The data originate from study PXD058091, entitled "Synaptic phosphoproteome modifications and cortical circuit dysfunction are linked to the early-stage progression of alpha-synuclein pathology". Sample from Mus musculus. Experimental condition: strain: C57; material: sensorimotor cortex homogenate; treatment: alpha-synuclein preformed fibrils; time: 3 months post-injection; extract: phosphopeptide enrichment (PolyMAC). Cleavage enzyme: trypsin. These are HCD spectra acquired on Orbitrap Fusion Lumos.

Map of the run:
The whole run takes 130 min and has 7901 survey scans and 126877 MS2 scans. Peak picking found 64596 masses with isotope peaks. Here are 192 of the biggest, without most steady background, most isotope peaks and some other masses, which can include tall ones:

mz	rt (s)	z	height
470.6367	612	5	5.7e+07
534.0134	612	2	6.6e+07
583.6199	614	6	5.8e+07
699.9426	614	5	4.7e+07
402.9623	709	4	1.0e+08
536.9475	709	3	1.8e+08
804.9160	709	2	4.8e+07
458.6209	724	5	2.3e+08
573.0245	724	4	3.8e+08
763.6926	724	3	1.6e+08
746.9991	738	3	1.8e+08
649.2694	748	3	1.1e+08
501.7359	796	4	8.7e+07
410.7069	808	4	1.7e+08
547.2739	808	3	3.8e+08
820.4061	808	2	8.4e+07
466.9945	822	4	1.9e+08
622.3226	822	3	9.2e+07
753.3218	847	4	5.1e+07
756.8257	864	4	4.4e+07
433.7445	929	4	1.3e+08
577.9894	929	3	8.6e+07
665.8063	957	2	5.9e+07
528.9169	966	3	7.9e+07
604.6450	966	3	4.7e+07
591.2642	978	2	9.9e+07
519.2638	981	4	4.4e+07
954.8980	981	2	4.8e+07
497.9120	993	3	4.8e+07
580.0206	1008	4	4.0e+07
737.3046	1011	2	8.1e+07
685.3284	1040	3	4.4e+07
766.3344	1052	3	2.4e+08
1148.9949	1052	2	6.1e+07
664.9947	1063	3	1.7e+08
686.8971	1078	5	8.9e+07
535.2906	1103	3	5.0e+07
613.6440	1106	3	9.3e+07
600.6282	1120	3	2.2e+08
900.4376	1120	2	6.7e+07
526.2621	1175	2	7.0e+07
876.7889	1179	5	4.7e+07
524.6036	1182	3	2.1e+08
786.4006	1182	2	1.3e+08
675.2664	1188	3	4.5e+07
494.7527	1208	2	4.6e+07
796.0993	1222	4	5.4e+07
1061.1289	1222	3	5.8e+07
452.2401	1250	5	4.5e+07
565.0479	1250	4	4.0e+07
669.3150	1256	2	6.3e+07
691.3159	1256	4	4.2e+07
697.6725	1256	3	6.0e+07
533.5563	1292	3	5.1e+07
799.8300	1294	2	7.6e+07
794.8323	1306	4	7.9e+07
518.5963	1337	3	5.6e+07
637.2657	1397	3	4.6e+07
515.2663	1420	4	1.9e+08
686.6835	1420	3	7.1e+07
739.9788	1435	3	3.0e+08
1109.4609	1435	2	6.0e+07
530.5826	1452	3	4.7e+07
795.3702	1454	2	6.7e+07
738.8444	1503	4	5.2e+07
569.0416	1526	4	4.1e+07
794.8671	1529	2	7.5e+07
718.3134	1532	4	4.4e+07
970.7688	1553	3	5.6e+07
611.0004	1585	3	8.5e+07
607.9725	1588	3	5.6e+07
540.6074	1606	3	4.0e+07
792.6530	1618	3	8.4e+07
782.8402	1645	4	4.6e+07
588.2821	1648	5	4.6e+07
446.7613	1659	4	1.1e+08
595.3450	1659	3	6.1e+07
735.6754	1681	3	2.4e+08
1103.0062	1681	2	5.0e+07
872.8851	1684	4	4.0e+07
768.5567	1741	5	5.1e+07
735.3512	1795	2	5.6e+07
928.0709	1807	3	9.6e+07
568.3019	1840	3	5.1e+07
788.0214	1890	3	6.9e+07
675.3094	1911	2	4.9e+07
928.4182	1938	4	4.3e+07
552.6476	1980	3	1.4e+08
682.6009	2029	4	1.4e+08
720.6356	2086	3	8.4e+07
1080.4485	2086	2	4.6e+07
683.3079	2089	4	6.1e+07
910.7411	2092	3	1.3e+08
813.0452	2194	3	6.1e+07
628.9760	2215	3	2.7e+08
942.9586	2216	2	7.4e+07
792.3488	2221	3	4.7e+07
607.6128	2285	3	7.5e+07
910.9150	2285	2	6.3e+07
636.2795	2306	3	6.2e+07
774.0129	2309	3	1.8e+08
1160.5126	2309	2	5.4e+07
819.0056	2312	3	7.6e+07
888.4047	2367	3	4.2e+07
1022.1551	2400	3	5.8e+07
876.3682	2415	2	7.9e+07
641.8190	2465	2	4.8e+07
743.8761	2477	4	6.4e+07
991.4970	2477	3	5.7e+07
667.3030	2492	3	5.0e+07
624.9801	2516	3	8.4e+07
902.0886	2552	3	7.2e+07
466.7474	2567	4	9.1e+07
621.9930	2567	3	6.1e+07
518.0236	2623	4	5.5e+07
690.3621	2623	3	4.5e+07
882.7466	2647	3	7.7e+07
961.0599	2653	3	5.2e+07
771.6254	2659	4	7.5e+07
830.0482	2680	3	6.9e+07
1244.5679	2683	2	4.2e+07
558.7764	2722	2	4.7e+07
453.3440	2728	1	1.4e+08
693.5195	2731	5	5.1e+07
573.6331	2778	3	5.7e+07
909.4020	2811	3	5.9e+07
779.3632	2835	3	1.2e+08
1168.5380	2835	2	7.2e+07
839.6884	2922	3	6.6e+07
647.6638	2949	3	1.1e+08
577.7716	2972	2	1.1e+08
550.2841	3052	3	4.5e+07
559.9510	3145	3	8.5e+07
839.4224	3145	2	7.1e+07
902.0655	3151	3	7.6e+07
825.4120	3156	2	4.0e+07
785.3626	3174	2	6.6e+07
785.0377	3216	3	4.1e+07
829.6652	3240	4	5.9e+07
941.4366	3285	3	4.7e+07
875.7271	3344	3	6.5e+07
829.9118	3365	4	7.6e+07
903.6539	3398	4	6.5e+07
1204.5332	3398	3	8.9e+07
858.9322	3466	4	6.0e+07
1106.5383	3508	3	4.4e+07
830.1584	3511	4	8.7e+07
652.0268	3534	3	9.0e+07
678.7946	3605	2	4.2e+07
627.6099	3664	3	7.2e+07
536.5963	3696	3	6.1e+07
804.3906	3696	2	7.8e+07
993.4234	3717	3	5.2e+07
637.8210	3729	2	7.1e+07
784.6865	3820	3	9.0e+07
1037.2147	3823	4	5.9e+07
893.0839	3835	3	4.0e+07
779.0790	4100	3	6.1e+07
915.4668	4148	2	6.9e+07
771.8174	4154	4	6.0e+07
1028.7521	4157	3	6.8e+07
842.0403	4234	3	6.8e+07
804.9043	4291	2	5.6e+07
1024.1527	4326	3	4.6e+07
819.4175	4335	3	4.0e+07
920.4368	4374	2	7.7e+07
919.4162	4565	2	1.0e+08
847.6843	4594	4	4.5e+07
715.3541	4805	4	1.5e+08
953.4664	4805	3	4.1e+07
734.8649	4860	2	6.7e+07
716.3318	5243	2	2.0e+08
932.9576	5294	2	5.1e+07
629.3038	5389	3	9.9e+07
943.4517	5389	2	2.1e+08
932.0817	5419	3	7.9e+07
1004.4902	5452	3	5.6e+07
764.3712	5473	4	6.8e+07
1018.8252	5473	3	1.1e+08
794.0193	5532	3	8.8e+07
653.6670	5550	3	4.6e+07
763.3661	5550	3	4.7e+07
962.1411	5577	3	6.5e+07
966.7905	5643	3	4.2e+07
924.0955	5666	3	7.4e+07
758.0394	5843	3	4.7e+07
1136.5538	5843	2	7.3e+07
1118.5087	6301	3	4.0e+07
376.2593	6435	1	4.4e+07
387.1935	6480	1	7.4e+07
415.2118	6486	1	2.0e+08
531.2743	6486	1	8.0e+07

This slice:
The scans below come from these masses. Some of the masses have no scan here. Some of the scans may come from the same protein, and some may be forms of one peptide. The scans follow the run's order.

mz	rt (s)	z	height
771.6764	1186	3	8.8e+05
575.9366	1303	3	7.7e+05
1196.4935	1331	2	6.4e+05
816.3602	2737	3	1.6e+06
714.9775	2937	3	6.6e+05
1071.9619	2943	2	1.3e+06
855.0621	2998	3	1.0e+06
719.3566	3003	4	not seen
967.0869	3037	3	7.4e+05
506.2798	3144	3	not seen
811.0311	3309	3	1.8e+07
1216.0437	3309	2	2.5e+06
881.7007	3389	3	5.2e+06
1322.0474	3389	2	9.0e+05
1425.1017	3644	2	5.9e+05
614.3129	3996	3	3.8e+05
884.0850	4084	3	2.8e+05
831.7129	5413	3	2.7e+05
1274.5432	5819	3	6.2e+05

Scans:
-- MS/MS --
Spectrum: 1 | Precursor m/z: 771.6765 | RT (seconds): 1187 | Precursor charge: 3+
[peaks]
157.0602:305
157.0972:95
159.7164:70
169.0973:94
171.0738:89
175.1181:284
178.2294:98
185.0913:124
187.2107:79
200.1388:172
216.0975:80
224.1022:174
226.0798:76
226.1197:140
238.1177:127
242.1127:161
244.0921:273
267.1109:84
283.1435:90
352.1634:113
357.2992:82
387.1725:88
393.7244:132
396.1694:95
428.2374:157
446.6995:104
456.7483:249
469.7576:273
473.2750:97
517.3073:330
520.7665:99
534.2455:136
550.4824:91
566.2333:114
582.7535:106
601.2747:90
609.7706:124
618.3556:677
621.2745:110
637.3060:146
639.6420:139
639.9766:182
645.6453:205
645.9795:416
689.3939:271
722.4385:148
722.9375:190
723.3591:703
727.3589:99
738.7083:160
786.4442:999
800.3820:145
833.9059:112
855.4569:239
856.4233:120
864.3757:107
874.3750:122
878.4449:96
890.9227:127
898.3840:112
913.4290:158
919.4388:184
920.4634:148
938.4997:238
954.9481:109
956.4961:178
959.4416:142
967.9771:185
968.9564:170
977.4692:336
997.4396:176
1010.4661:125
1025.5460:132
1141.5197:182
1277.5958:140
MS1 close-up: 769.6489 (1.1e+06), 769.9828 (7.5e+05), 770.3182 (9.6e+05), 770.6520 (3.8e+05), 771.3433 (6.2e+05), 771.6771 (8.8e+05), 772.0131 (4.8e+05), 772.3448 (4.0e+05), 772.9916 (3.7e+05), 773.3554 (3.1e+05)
Assignments: 175.12 is y1 +R | 517.31 is y4 +TLQ | 618.36 is y5 +T | 689.39 is y6 +A | 786.44 is y7 +P | 393.72 is y7++ | 1141.52 is y10 +STS(ph) | 855.46 is y8-H3PO4 | 428.24 is y8-H3PO4++ | 157.06 is b2-H2O | 244.09 is b3-H2O | 224.10 is internal-SPG-H2O | 226.12 is internal-PGA | 242.11 is internal-SPG
Top candidate: SSSPGAGGGHSTSTSTS(ph)PATTLQR selected as M+1 - fairly confident

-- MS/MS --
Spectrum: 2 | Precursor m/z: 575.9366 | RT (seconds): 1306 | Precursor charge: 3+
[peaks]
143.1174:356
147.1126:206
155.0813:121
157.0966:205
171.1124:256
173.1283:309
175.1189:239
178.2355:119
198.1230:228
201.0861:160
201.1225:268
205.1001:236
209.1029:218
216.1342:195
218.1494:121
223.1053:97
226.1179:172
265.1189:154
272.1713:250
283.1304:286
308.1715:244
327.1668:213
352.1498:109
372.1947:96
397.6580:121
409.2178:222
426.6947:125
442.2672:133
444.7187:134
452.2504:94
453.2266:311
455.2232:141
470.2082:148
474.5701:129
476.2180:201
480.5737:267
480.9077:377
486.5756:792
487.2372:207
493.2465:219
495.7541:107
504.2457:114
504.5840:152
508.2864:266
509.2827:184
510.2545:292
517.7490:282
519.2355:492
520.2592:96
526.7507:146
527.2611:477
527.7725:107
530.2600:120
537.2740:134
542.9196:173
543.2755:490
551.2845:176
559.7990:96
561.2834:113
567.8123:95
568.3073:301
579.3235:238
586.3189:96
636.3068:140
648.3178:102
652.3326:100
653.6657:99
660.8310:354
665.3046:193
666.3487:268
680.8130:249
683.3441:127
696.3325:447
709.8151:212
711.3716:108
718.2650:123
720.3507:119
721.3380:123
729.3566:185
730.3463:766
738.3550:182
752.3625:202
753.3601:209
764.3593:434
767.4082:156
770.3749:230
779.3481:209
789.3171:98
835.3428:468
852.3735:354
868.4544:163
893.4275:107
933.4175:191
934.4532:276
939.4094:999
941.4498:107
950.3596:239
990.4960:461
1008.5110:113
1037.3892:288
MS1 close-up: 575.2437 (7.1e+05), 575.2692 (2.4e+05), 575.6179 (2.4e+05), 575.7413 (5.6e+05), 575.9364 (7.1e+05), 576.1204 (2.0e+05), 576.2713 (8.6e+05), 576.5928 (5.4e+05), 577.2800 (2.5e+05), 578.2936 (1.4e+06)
Assignments: 175.12 is y1 +R | 409.22 is y3 +SF | 508.29 is y4 +V | 579.32 is y5 +A | 666.35 is y6 +S | 767.41 is y7 +T | 709.82 is y13++ | 519.24 is y14+++ +H | 171.11 is b2 +VA | 308.17 is b3 +H | 990.50 is y10-H3PO4 | 495.75 is y10-H3PO4++ | 559.80 is y11-H3PO4++ | 660.83 is y13-H3PO4++ | 729.36 is y14-H3PO4++ | 143.12 is a2 | 543.28 is precursor-H3PO4+++
Top candidate: VAHSDKPGS(ph)TSAVSFR - fairly confident; VAHSDKPGST(ph)SAVSFR - doubtful
Too few site-determining ions to place the modification firmly.

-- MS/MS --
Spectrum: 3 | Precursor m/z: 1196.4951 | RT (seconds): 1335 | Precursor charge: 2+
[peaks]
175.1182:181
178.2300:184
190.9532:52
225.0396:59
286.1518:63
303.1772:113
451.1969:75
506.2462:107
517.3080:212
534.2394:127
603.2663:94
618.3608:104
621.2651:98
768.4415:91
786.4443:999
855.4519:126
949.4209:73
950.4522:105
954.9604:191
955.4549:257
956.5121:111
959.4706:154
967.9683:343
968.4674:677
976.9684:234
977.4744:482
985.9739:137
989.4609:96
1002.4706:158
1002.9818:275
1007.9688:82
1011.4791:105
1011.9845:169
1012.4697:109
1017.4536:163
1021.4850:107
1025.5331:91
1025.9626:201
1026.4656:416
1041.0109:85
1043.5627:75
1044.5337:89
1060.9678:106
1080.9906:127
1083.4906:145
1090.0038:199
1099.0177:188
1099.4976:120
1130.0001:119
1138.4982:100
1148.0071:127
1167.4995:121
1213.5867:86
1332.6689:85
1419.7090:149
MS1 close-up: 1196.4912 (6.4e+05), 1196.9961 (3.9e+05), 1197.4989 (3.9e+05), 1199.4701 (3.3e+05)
Assignments: 175.12 is y1 +R | 303.18 is y2 +Q | 517.31 is y4 +TL | 618.36 is y5 +T | 786.44 is y7 +PA | 1025.96 is y21++ | 286.15 is y2-NH3 | 768.44 is y7-H2O | 956.51 is y9-H3PO4 | 1332.67 is y13-H3PO4 | 1419.71 is y14-H3PO4 | 976.97 is y21-H3PO4++ | 1017.45 is y21-NH3++ | 977.47 is y21-H3PO4++ isotope | 1026.47 is y21++ isotope
Top candidate: SSS(ph)PGAGGGHSTSTSTS(ph)PATTLQR - leaning; S(ph)SSPGAGGGHSTSTSTS(ph)PATTLQR - doubtful; SS(ph)SPGAGGGHSTSTSTS(ph)PATTLQR - doubtful
Too few site-determining ions to place the modification firmly.

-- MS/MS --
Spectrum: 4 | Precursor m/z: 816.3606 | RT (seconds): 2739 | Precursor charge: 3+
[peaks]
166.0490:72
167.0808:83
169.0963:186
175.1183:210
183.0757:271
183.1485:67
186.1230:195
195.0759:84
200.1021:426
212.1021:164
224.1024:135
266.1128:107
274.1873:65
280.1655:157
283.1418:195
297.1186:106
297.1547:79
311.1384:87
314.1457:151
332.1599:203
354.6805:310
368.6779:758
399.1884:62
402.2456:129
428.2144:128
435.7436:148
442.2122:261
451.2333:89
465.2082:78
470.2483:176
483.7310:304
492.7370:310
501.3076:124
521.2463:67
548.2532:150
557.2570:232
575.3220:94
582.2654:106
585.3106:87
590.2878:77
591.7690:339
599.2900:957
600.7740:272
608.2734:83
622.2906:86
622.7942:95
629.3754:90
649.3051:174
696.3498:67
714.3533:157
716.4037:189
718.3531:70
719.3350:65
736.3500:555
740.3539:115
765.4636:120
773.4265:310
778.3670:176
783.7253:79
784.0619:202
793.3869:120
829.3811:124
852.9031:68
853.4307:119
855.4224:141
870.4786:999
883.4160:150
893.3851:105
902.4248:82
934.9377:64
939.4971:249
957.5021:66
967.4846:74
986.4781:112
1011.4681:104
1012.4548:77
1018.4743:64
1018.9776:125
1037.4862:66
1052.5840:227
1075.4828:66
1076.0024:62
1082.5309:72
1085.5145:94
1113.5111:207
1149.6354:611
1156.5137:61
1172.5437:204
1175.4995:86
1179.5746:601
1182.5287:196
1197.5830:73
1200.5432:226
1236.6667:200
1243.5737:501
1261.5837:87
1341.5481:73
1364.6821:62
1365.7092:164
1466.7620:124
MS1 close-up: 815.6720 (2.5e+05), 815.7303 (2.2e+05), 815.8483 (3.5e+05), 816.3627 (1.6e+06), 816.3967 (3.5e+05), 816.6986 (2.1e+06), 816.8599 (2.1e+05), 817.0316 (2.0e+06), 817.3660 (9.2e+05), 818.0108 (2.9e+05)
Assignments: 175.12 is y1 +R | 521.25 is y5 | 649.31 is y7 +GA | 893.39 is y9 +DE | 1341.55 is y13 | 200.10 is b2 +AQ | 314.15 is b3 +N | 585.31 is y7-CH4SO | 714.35 is y8-CH4SO | 829.38 is y9-CH4SO | 1075.48 is y11-H3PO4 | 1243.57 is y13-H3PO4 | 622.29 is y13-H3PO4++ | 852.90 is y17-H3PO4++ | 1018.47 is y20-H3PO4++ | 183.08 is b2-NH3 | 297.12 is b3-NH3 | 465.21 is b5-NH3 | 622.79 is y13-H3PO4++ isotope | 1018.98 is y20-H3PO4++ isotope
Top candidate: AQNPAYFEGKPAS(ph)LDEGAM(ox)AGAR - fairly confident

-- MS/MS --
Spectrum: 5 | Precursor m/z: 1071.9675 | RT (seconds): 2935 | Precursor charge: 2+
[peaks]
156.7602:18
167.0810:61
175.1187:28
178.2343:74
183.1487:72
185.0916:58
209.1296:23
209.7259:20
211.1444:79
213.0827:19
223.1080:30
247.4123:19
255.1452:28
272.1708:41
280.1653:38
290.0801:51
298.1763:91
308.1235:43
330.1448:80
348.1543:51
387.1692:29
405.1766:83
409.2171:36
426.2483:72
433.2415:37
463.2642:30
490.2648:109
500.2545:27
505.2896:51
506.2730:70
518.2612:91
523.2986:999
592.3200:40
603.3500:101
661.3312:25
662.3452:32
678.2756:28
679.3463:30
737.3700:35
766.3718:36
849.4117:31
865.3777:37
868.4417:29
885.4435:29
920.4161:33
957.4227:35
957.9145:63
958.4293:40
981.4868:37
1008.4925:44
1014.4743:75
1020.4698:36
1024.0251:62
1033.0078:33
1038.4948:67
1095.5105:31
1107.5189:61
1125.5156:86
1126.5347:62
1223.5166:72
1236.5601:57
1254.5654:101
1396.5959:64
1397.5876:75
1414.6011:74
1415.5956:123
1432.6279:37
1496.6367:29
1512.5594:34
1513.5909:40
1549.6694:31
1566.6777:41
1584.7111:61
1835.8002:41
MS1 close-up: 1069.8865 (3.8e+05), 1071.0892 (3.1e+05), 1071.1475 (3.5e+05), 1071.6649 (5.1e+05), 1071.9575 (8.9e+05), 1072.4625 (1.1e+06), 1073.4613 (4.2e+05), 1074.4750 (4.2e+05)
Assignments: 175.12 is y1 +R | 272.17 is y2 +P | 426.25 is y4 +PG | 523.30 is y5 +P | 1223.52 is y12 | 211.14 is b2 +LP | 298.18 is b3 +S | 518.26 is b5 +YG | 920.42 is b8 +LC(cam)E | 255.15 is y2-NH3 | 409.22 is y4-NH3 | 506.27 is y5-NH3 | 592.32 is y6-H3PO4 | 679.35 is y7-H3PO4 | 981.49 is y10-H3PO4 | 1038.49 is y11-H3PO4 | 1125.52 is y12-H3PO4 | 1254.57 is y13-H3PO4 | 1414.60 is y14-H3PO4 | 1584.71 is y16-H3PO4 | 280.17 is b3-H2O | 500.25 is b5-H2O | 183.15 is a2 | 490.26 is a5 | 167.08 is internal-PS-H2O | 185.09 is internal-PS | 290.08 is internal-C(cam)E | 308.12 is internal-SYG | 330.14 is internal-PSY-H2O | 348.15 is internal-PSY | 405.18 is internal-PSYG | 1415.60 is y14-H3PO4 isotope
Top candidate: LPSYGLC(cam)ESGNTSSS(ph)PPGPR - fairly confident

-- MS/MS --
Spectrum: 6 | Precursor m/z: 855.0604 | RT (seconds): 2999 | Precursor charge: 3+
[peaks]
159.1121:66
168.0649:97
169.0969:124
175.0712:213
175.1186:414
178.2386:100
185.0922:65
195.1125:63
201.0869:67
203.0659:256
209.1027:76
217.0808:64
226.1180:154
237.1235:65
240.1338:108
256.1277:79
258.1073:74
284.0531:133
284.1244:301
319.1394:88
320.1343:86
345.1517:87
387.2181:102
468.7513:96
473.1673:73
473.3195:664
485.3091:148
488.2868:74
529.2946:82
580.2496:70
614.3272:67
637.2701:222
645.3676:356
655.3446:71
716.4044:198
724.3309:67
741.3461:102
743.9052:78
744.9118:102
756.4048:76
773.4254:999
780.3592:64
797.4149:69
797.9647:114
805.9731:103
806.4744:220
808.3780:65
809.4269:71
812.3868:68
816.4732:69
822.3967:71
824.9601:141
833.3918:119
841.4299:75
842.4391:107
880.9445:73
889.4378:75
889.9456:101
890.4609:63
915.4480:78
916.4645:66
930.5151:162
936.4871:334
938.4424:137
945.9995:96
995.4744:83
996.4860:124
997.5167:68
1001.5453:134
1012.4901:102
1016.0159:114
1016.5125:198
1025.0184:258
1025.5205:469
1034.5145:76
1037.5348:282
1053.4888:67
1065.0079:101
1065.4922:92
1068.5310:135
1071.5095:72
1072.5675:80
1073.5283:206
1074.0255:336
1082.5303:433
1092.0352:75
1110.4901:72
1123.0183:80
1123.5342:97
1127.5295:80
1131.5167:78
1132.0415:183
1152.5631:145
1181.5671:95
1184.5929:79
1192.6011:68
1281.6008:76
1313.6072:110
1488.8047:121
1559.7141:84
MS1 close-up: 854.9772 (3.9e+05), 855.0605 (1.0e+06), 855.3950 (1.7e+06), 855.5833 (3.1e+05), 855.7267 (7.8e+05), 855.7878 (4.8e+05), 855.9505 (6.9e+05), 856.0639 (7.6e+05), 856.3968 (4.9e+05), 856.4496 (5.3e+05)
Assignments: 175.12 is y1 +R | 473.32 is y4 +GLK | 645.37 is y6 +GD | 716.40 is y7 +A | 773.43 is y8 +G | 387.22 is y8++ | 936.49 is y9 +Y | 468.75 is y9++ | 1037.53 is y10 +T | 1152.56 is y11 +D | 1281.60 is y12 +E | 1131.52 is y21++ | 203.07 is b2 +DS | 915.45 is b9 | 756.40 is y8-NH3 | 889.44 is y17-H3PO4++ | 1025.02 is y20-H3PO4++ | 1065.01 is y20-H2O++ | 1065.49 is y20-NH3++ | 1082.53 is y21-H3PO4++ | 1123.02 is y21-NH3++ | 284.12 is b3-H2O | 741.35 is b8-H2O | 1071.51 is b11-H3PO4 | 1184.59 is b12-H3PO4 | 175.07 is a2 | 822.40 is precursor-H3PO4+++ | 217.08 is internal-DT | 889.95 is y17-H3PO4++ isotope | 1025.52 is y20-H3PO4++ isotope
Top candidate: DSVN(deam)GTLARS(ph)SLEDTYGAGDGLKR - fairly confident

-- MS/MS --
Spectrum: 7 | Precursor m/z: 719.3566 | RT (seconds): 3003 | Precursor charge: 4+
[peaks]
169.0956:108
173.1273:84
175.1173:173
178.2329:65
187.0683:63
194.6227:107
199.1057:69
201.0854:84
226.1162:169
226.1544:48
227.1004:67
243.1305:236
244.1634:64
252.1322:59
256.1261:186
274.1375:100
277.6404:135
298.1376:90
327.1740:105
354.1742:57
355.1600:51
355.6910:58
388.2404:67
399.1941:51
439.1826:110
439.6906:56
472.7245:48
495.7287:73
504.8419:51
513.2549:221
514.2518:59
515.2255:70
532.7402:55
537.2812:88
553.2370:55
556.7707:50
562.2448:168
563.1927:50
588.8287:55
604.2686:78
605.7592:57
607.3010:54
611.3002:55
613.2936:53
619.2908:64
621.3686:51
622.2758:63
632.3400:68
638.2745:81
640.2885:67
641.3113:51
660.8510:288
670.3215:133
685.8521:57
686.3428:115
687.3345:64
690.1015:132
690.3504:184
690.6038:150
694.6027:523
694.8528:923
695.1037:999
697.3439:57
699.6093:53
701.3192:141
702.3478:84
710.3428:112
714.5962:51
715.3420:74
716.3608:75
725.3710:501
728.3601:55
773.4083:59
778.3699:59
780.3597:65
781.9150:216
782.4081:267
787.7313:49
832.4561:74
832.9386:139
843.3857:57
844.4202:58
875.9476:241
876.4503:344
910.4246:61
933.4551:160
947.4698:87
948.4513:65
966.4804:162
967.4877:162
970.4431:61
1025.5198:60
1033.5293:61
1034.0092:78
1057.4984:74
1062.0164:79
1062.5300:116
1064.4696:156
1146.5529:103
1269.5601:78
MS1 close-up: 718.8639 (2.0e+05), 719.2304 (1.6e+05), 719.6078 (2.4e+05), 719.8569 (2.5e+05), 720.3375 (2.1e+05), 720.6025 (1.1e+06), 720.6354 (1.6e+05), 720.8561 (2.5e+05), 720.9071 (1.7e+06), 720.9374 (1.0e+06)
Assignments: 175.12 is y1 +R | 537.28 is y4 +PHQ | 588.83 is y10++ | 632.34 is y11++ +S | 660.85 is y12++ +G | 725.37 is y13++ +E | 781.92 is y14++ +I | 832.46 is y15++ +T | 875.95 is y16++ +S | 933.46 is y17++ +D | 1033.53 is y19++ +SL | 1062.02 is y20++ +G | 243.13 is b4++ | 562.24 is b10++ | 605.76 is b11++ +S | 773.41 is y6-NH3 | 947.47 is y8-NH3 | 716.36 is y13-H2O++ | 277.64 is b5-H3PO4++ | 327.17 is b6-H3PO4++ | 355.69 is b7-H3PO4++ | 399.19 is b8-H3PO4++ | 439.18 is b8-H2O++ | 495.73 is b9-H2O++ | 1025.52 is b10-H3PO4 | 513.25 is b10-H3PO4++ | 553.24 is b10-H2O++ | 556.77 is b11-H3PO4++ | 607.30 is b12-H3PO4++ | 728.36 is b14-H3PO4++ | 694.60 is precursor-H3PO4++++ | 714.60 is precursor-H2O++++ | 694.85 is precursor-H3PO4++++ isotope | 695.10 is precursor-H3PO4++++ 2nd isotope | 876.45 is y16++ isotope
Top candidate: GRRN(deam)S(ph)VGSLDSTIEGSVISSPRPHQR selected as M+1 - fairly confident

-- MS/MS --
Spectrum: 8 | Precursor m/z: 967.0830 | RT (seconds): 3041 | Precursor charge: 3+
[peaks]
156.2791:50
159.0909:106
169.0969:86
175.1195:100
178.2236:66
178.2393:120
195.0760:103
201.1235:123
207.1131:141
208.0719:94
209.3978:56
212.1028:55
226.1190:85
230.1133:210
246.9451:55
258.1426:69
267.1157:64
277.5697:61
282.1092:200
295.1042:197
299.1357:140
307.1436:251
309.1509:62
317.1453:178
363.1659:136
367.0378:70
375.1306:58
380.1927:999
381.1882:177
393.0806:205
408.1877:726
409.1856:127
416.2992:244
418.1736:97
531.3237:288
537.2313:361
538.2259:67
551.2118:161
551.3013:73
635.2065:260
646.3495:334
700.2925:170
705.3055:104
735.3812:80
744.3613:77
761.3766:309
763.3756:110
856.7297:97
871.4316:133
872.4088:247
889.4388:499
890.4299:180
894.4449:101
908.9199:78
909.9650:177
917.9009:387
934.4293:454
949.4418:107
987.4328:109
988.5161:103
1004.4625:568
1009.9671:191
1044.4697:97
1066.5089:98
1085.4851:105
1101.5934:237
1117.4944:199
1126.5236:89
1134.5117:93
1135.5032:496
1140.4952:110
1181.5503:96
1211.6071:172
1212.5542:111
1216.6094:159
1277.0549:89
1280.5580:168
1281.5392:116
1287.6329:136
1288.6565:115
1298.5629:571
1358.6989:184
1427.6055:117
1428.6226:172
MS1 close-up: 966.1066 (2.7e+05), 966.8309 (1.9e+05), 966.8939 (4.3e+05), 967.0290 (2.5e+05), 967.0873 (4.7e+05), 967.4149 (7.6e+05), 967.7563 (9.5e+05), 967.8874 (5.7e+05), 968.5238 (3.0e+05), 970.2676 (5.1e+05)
Assignments: 988.52 is y8 | 1101.59 is y9 +L | 551.30 is y9++ | 1216.61 is y10 +D | 1287.63 is y11 +A | 1358.70 is y12 +A | 744.36 is y13++ +E | 894.44 is y15++ +NW | 1009.97 is y18++ +GSS | 1066.51 is y19++ +L | 1181.55 is y21++ +DD | 258.14 is y2-NH3 | 735.38 is y13-H2O++ | 934.43 is precursor-H3PO4+++ | 159.09 is immonium W
Top candidate: S(ph)ASPDDDLGSSNWEAADLGNEERKQK - tentative; SAS(ph)PDDDLGSSNWEAADLGNEERKQK - tentative
Too few site-determining ions to place the modification firmly.

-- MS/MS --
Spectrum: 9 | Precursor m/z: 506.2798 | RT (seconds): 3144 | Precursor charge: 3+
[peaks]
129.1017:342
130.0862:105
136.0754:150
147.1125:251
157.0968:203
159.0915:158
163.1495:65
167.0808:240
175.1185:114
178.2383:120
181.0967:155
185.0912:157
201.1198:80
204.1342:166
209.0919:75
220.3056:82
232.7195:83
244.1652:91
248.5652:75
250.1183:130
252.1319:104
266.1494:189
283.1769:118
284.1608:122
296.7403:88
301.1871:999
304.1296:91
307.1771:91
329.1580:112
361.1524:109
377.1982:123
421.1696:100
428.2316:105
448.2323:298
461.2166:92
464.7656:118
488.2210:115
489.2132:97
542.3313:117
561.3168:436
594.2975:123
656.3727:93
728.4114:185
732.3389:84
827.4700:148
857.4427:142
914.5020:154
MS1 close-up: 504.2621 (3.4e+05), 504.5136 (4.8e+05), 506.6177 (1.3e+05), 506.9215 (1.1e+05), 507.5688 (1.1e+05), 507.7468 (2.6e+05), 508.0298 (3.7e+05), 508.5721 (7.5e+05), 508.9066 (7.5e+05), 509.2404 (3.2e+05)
Assignments: 175.12 is y1 +R | 377.20 is y3 +AM | 448.23 is y4 +A | 561.32 is y5 +L | 656.37 is b5 | 857.44 is b7 +SN
Top candidate: KREELSNVLAAMR - fairly confident

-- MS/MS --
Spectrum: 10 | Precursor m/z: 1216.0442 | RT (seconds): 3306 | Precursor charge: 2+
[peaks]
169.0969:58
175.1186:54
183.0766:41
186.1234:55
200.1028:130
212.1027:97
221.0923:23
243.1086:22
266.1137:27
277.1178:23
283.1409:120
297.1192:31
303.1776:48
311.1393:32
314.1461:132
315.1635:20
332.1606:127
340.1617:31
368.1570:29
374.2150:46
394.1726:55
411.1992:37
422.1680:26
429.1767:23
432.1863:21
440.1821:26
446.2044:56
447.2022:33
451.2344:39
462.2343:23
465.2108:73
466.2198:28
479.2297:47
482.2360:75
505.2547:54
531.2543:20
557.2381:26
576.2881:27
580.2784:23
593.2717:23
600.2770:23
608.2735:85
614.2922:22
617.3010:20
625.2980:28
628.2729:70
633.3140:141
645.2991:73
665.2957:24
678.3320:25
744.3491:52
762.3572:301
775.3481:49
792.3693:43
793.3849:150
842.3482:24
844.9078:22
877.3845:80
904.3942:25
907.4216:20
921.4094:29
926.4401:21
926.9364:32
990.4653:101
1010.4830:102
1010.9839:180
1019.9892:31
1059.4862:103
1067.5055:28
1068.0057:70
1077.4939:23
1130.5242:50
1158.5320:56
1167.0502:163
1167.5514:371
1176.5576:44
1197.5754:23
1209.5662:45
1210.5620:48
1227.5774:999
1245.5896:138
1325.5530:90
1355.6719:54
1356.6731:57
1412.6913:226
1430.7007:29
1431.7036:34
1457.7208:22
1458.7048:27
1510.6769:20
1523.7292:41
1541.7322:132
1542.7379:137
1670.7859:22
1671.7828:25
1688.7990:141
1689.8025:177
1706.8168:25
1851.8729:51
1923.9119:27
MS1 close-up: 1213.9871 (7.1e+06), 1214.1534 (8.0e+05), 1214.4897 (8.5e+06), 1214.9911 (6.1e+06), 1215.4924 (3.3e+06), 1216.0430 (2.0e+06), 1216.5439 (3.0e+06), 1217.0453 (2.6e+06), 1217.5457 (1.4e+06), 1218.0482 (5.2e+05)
Against scan 4, this peptide measures about 15.99 Da lighter. Shared peaks include scan 4's b2, b3 and y1. Shifted by that mass: scan 4's y5 to 505.25, y7 to 633.31, y9 to 877.38, y13 to 1325.55.
Assignments: 175.12 is y1 +R | 303.18 is y3 +GA | 374.22 is y4 +A | 505.25 is y5 +M | 576.29 is y6 +A | 633.31 is y7 +G | 762.36 is y8 +E | 877.38 is y9 +D | 990.47 is y10 +L | 1325.55 is y13 +PAS(ph) | 1510.68 is y15 +GK | 200.10 is b2 +AQ | 314.15 is b3 +N | 411.20 is b4 +P | 482.24 is b5 +A | 645.30 is b6 +Y | 792.37 is b7 +F | 921.41 is b8 +E | 744.35 is y8-H2O | 1130.52 is y12-H3PO4 | 1227.58 is y13-H3PO4 | 614.29 is y13-H3PO4++ | 1355.67 is y14-H3PO4 | 1412.69 is y15-H3PO4 | 1541.73 is y16-H3PO4 | 1688.80 is y17-H3PO4 | 844.91 is y17-H3PO4++ | 1851.87 is y18-H3PO4 | 926.44 is y18-H3PO4++ | 1010.48 is y20-H3PO4++ | 1067.51 is y21-H3PO4++ | 183.08 is b2-NH3 | 297.12 is b3-NH3 | 394.17 is b4-NH3 | 465.21 is b5-NH3 | 628.27 is b6-NH3 | 775.35 is b7-NH3 | 617.30 is a6 | 1167.05 is precursor-H3PO4++ | 169.10 is internal-PA | 186.12 is internal-GK | 212.10 is internal-NP | 243.11 is internal-QN | 277.12 is internal-FE | 283.14 is internal-NPA | 311.14 is internal-YF | 332.16 is internal-PAY | 340.16 is internal-QNP | 422.17 is internal-YFE-H2O | 440.18 is internal-YFE | 446.20 is internal-NPAY | 462.23 is internal-FEGK | 479.23 is internal-PAYF | 608.27 is internal-PAYFE | 665.30 is internal-PAYFEG | 926.94 is y18-H3PO4++ isotope | 1010.98 is y20-H3PO4++ isotope | 1068.01 is y21-H3PO4++ isotope | 1167.55 is precursor-H3PO4++ isotope | 1356.67 is y14-H3PO4 isotope | 1542.74 is y16-H3PO4 isotope | 1689.80 is y17-H3PO4 isotope
Top candidate: AQNPAYFEGKPAS(ph)LDEGAMAGAR - confident

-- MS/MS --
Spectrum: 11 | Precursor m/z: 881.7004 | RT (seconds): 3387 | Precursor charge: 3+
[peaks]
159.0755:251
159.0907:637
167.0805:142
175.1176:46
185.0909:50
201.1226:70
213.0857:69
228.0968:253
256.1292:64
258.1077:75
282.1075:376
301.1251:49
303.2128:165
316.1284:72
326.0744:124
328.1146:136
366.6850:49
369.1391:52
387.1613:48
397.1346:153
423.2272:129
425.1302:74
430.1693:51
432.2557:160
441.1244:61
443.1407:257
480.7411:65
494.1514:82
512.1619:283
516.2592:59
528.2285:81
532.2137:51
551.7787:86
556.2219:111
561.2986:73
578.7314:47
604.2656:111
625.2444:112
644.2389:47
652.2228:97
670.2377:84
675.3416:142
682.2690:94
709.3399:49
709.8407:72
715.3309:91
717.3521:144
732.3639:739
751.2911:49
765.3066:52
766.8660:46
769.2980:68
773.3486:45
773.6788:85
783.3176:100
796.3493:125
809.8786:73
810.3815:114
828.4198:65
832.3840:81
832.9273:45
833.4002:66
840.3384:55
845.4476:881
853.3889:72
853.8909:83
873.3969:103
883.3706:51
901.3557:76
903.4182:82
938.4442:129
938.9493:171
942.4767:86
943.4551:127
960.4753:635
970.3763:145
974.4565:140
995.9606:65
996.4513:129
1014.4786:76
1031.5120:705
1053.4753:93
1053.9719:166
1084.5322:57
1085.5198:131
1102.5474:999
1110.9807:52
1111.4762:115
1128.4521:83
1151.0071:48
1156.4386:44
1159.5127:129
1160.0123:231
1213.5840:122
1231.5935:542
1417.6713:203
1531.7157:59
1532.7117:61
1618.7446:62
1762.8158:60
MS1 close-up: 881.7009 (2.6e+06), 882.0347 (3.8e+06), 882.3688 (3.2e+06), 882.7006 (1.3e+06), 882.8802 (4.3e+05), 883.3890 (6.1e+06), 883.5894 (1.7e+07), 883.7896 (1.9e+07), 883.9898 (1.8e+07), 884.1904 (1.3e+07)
Assignments: 303.21 is y2 +RK | 432.26 is y3 +E | 561.30 is y4 +E | 675.34 is y5 +N | 732.36 is y6 +G | 366.69 is y6++ | 845.45 is y7 +L | 423.23 is y7++ | 960.48 is y8 +D | 480.74 is y8++ | 1031.51 is y9 +A | 516.26 is y9++ | 1102.55 is y10 +A | 551.78 is y10++ | 1231.59 is y11 +E | 1417.67 is y12 +W | 709.34 is y12++ | 1531.72 is y13 +N | 1618.74 is y14 +S | 809.88 is y14++ | 853.39 is y15++ +S | 938.44 is y17++ +LG | 995.96 is y18++ +D | 1053.48 is y19++ +D | 1110.98 is y20++ +D | 1159.51 is y21++ +P | 773.35 is y21+++ | 159.08 is b2 +SA | 326.07 is b3 +S(ph) | 715.33 is y6-NH3 | 828.42 is y7-NH3 | 943.46 is y8-NH3 | 1014.48 is y9-NH3 | 1084.53 is y10-H2O | 1085.52 is y10-NH3 | 1213.58 is y11-H2O | 873.40 is y16-NH3++ | 1151.01 is y21-NH3++ | 228.10 is b3-H3PO4 | 670.24 is b7-H3PO4 | 783.32 is b8-H3PO4 | 840.34 is b9-H3PO4 | 1128.45 is b12-H3PO4 | 185.09 is internal-PD-CO | 213.09 is internal-PD | 258.11 is internal-AAD | 316.13 is internal-WE | 328.11 is internal-PDD | 430.17 is internal-NWE | 443.14 is internal-PDDD | 556.22 is internal-PDDDL | 159.09 is immonium W | 709.84 is y12++ isotope | 773.68 is y21+++ isotope | 810.38 is y14++ isotope | 853.89 is y15++ isotope | 938.95 is y17++ isotope | 1053.97 is y19++ isotope | 1111.48 is y20++ isotope | 1160.01 is y21++ isotope | 1532.71 is y13 isotope
Top candidate: SAS(ph)PDDDLGSSNWEAADLGNEERK - confident

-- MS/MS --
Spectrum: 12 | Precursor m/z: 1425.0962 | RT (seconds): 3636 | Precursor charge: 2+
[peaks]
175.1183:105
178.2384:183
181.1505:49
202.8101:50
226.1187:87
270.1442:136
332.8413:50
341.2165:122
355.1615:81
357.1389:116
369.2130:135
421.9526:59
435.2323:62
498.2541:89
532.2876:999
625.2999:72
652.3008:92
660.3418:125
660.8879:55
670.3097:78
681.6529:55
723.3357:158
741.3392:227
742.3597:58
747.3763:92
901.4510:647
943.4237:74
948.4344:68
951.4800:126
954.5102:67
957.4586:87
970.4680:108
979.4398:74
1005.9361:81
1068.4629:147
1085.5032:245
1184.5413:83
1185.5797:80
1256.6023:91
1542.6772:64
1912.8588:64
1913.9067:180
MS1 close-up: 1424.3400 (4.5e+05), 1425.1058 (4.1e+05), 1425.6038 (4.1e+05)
Assignments: 175.12 is y1 +R | 435.23 is y3 +PY | 532.29 is y4 +P | 660.34 is y5 +Q | 747.38 is y6 +S | 901.45 is y8 +PG | 1068.46 is y9 +S(ph) | 1005.94 is y19++ | 970.47 is y9-H3PO4 | 1085.50 is y10-H3PO4 | 270.14 is b3-H3PO4 | 369.21 is b4-H3PO4 | 498.25 is b5-H3PO4 | 670.31 is b7-H3PO4 | 741.34 is b8-H3PO4 | 226.12 is internal-QP | 357.14 is internal-PGSD
Top candidate: TVS(ph)VEGDAPGSDLSTAVDS(ph)PGSQPPYR - tentative; T(ph)VSVEGDAPGSDLSTAVDS(ph)PGSQPPYR - doubtful
Too few site-determining ions to place the modification firmly.

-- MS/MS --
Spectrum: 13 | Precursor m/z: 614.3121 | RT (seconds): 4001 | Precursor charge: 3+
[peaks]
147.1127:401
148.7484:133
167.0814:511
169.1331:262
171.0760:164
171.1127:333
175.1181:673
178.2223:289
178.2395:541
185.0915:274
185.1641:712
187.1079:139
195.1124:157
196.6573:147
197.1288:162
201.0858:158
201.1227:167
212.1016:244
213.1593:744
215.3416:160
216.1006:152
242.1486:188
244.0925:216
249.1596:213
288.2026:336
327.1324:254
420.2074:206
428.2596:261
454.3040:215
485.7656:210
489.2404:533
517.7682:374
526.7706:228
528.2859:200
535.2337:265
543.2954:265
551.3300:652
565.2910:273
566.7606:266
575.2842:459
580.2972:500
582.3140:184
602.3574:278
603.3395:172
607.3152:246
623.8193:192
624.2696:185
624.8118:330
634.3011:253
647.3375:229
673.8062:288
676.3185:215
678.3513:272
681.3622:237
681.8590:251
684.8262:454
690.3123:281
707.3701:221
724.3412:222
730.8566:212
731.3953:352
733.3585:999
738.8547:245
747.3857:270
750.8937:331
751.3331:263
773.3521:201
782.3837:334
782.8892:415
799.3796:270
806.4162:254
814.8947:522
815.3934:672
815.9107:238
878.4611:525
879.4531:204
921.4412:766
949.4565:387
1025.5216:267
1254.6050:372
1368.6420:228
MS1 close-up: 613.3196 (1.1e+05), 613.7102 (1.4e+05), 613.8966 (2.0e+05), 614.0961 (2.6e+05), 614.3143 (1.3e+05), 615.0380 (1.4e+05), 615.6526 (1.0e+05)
Assignments: 175.12 is y1 +R | 288.20 is y2 +L | 602.36 is y5 +GKE | 731.40 is y6 +E | 878.46 is y7 +F | 1025.52 is y8 +F | 1254.61 is y10 +DN | 1368.64 is y11 +N | 684.83 is y11++ | 733.36 is y12++ +P | 489.24 is y12+++ | 814.89 is y13++ +Y | 213.16 is b2 +VL | 676.32 is y11-NH3++ | 724.34 is y12-H2O++ | 185.16 is a2 | 815.39 is y13++ isotope
Top candidate: VLYPNDNFFEGKELR - confident

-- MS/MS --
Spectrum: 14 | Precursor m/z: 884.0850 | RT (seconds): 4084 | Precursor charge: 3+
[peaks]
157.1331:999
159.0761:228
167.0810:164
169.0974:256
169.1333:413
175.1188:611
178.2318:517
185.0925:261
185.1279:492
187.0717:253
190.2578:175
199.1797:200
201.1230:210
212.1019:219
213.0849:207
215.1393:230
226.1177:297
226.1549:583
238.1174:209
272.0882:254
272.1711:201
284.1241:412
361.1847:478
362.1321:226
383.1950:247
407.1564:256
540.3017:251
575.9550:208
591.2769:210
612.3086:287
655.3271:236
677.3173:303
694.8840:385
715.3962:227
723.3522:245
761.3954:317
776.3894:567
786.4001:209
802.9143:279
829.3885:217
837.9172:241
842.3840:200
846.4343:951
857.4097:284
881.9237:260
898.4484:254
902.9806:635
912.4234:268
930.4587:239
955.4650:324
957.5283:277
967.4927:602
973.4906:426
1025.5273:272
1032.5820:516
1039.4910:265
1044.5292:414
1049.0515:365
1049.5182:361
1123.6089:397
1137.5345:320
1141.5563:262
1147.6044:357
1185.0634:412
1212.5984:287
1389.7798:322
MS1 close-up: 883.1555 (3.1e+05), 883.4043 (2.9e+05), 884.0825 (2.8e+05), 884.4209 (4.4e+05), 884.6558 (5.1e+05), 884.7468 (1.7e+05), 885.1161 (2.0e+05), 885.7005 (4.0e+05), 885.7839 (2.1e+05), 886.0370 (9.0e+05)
Assignments: 175.12 is y1 +R | 677.32 is y5 | 776.39 is y6 +V | 1032.58 is y8 +KK | 1147.60 is y9 +D | 694.88 is y11++ +LQ | 802.91 is y13++ +TD | 846.43 is y14++ +S | 902.98 is y15++ +L | 967.49 is y16++ +E | 185.13 is b2 +AL | 837.92 is y14-NH3++ | 1141.56 is y19-NH3++ | 157.13 is a2
Top candidate: ALS(ph)DSYELSTDLQDKKVEMLER - tentative; ALSDS(ph)YELSTDLQDKKVEMLER - tentative; ALSDSY(ph)ELSTDLQDKKVEMLER - doubtful
Too few site-determining ions to place the modification firmly.

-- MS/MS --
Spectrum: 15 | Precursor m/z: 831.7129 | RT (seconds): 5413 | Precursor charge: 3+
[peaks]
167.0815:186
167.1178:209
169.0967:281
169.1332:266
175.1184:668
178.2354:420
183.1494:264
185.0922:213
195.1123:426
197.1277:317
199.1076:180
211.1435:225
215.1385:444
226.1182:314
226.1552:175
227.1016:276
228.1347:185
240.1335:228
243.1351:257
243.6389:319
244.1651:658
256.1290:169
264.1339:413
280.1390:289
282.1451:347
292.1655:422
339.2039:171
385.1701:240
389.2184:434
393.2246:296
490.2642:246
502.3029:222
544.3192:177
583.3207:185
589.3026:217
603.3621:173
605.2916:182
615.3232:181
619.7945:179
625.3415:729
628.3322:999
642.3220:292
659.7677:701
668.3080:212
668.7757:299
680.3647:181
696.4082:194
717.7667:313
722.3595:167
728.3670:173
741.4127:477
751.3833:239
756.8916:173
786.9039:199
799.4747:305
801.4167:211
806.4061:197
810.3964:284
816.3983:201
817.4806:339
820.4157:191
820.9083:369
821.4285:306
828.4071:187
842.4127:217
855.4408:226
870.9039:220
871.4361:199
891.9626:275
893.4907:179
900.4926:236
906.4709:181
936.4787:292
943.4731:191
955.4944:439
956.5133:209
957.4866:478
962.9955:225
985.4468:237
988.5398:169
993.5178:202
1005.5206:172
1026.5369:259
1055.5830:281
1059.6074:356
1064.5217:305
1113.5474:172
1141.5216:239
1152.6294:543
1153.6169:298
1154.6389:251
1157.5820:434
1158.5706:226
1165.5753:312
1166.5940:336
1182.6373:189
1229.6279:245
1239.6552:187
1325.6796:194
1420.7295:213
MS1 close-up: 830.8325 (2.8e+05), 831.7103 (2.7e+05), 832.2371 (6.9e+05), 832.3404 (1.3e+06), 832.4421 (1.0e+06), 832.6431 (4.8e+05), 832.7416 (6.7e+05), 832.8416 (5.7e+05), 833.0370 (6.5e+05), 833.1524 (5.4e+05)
Assignments: 175.12 is y1 +R | 490.26 is y4 +LSD | 605.29 is y5 +D | 717.77 is y12++ | 280.14 is b3 +AAH | 393.22 is b4 +L | 603.36 is b6 +PL | 817.48 is b8 +LT | 1059.61 is b10 +IE | 668.78 is y12-H3PO4++ | 799.47 is b8-H2O
Top candidate: AAHLPLLTIEPPSDS(ph)S(ph)VDLSDR - tentative; AAHLPLLTIEPPS(ph)DS(ph)SVDLSDR - doubtful; AAHLPLLTIEPPS(ph)DSS(ph)VDLSDR - doubtful
Too few site-determining ions to place the modification firmly.

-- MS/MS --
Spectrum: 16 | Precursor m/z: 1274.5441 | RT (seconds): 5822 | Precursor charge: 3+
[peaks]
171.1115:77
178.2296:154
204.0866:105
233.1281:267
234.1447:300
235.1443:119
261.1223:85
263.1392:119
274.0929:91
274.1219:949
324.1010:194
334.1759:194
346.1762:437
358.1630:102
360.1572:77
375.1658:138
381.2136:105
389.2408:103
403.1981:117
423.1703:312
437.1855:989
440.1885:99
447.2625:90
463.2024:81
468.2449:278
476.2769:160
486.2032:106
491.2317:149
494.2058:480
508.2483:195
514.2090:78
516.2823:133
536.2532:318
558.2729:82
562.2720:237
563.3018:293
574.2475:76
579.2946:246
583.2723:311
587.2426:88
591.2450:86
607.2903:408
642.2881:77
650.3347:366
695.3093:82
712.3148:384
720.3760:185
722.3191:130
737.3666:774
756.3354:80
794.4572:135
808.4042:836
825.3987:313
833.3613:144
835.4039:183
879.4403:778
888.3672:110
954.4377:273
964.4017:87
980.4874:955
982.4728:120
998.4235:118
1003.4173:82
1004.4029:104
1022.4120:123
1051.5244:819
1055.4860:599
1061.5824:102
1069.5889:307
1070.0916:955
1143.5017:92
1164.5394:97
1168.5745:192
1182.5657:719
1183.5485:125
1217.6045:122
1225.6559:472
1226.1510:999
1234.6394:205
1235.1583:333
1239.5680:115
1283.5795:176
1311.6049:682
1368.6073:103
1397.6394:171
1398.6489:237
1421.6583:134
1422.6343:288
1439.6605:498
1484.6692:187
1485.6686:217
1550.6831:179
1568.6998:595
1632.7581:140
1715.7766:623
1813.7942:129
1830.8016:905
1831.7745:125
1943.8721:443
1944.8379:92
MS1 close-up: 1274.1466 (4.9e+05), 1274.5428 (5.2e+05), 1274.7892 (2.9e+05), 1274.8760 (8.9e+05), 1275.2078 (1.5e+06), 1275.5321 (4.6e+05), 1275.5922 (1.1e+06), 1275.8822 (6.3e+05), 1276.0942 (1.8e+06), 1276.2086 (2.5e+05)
Assignments: 234.14 is y2 +SK | 381.21 is y3 +F | 468.24 is y4 +S | 583.27 is y5 +D | 712.31 is y6 +E | 825.40 is y7 +L | 954.44 is y8 +E | 1055.49 is y9 +T | 1168.57 is y10 +I | 1397.64 is y12 +ND | 1484.67 is y13 +S | 171.11 is b2 +GL | 888.37 is b10-H3PO4 | 1398.65 is y12 isotope | 1485.67 is y13 isotope
Top candidate: GLPYGGS(ph)C(cam)GGGIDGGGSSVTTSGEFSNDITELEDSFSK - doubtful; GLPYGGSC(cam)GGGIDGGGSSVTTS(ph)GEFSNDITELEDSFSK - doubtful; GLPYGGSC(cam)GGGIDGGGSSVTT(ph)SGEFSNDITELEDSFSK - doubtful; GLPY(ph)GGSC(cam)GGGIDGGGSSVTTSGEFSNDITELEDSFSK - doubtful
Too few site-determining ions to place the modification firmly.

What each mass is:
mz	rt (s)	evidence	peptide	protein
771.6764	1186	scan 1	SSSPGAGGGHSTSTSTS(ph)PATTLQR selected as M+1	Iqsec2
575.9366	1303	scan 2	VAHSDKPGS(ph)TSAVSFR (site uncertain)	Vapa
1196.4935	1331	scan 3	SSS(ph)PGAGGGHSTSTSTS(ph)PATTLQR (site uncertain)	Iqsec2
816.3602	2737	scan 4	AQNPAYFEGKPAS(ph)LDEGAM(ox)AGAR	Iqsec2
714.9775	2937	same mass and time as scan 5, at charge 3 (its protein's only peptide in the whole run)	LPSYGLC(cam)ESGNTSSS(ph)PPGPR	Calcoco1 (rests on one peptide)
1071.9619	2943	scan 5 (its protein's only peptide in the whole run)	LPSYGLC(cam)ESGNTSSS(ph)PPGPR	Calcoco1 (rests on one peptide)
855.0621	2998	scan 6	DSVN(deam)GTLARS(ph)SLEDTYGAGDGLKR	Iqsec2
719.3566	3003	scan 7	GRRN(deam)S(ph)VGSLDSTIEGSVISSPRPHQR selected as M+1	Iqsec2
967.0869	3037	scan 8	S(ph)ASPDDDLGSSNWEAADLGNEERKQK (site uncertain)	Smap
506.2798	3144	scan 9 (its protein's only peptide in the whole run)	KREELSNVLAAMR	Rpl36 (rests on one peptide)
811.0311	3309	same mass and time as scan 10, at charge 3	AQNPAYFEGKPAS(ph)LDEGAMAGAR	Iqsec2
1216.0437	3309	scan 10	AQNPAYFEGKPAS(ph)LDEGAMAGAR	Iqsec2
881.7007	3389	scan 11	SAS(ph)PDDDLGSSNWEAADLGNEERK	Smap
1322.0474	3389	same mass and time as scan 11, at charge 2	SAS(ph)PDDDLGSSNWEAADLGNEERK	Smap
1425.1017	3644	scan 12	TVS(ph)VEGDAPGSDLSTAVDS(ph)PGSQPPYR (site uncertain)	a variant or close relative of Iqsec2
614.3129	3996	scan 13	VLYPNDNFFEGKELR	Pygb (or a close relative)
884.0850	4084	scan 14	ALS(ph)DSYELSTDLQDKKVEMLER (site uncertain)	Iqsec2
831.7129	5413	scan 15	AAHLPLLTIEPPSDS(ph)S(ph)VDLSDR (site uncertain)	Iqsec2
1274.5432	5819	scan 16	GLPYGGS(ph)C(cam)GGGIDGGGSSVTTSGEFSNDITELEDSFSK (only a guess)	Iqsec2, if the peptide is right

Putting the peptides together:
- Scans 1, 3, 4, 6, 7, 10, 12, 14 and 15: 7 peptides of IQ motif and SEC7 domain-containing protein 2 (Iqsec2, Q5DU25) or of its close relatives. Scan 16 may belong here too.
- Scans 8 and 11: 2 peptides of Small acidic protein (Smap, Q9R0P4). These scans cover residues 15-40 of its 181 residues.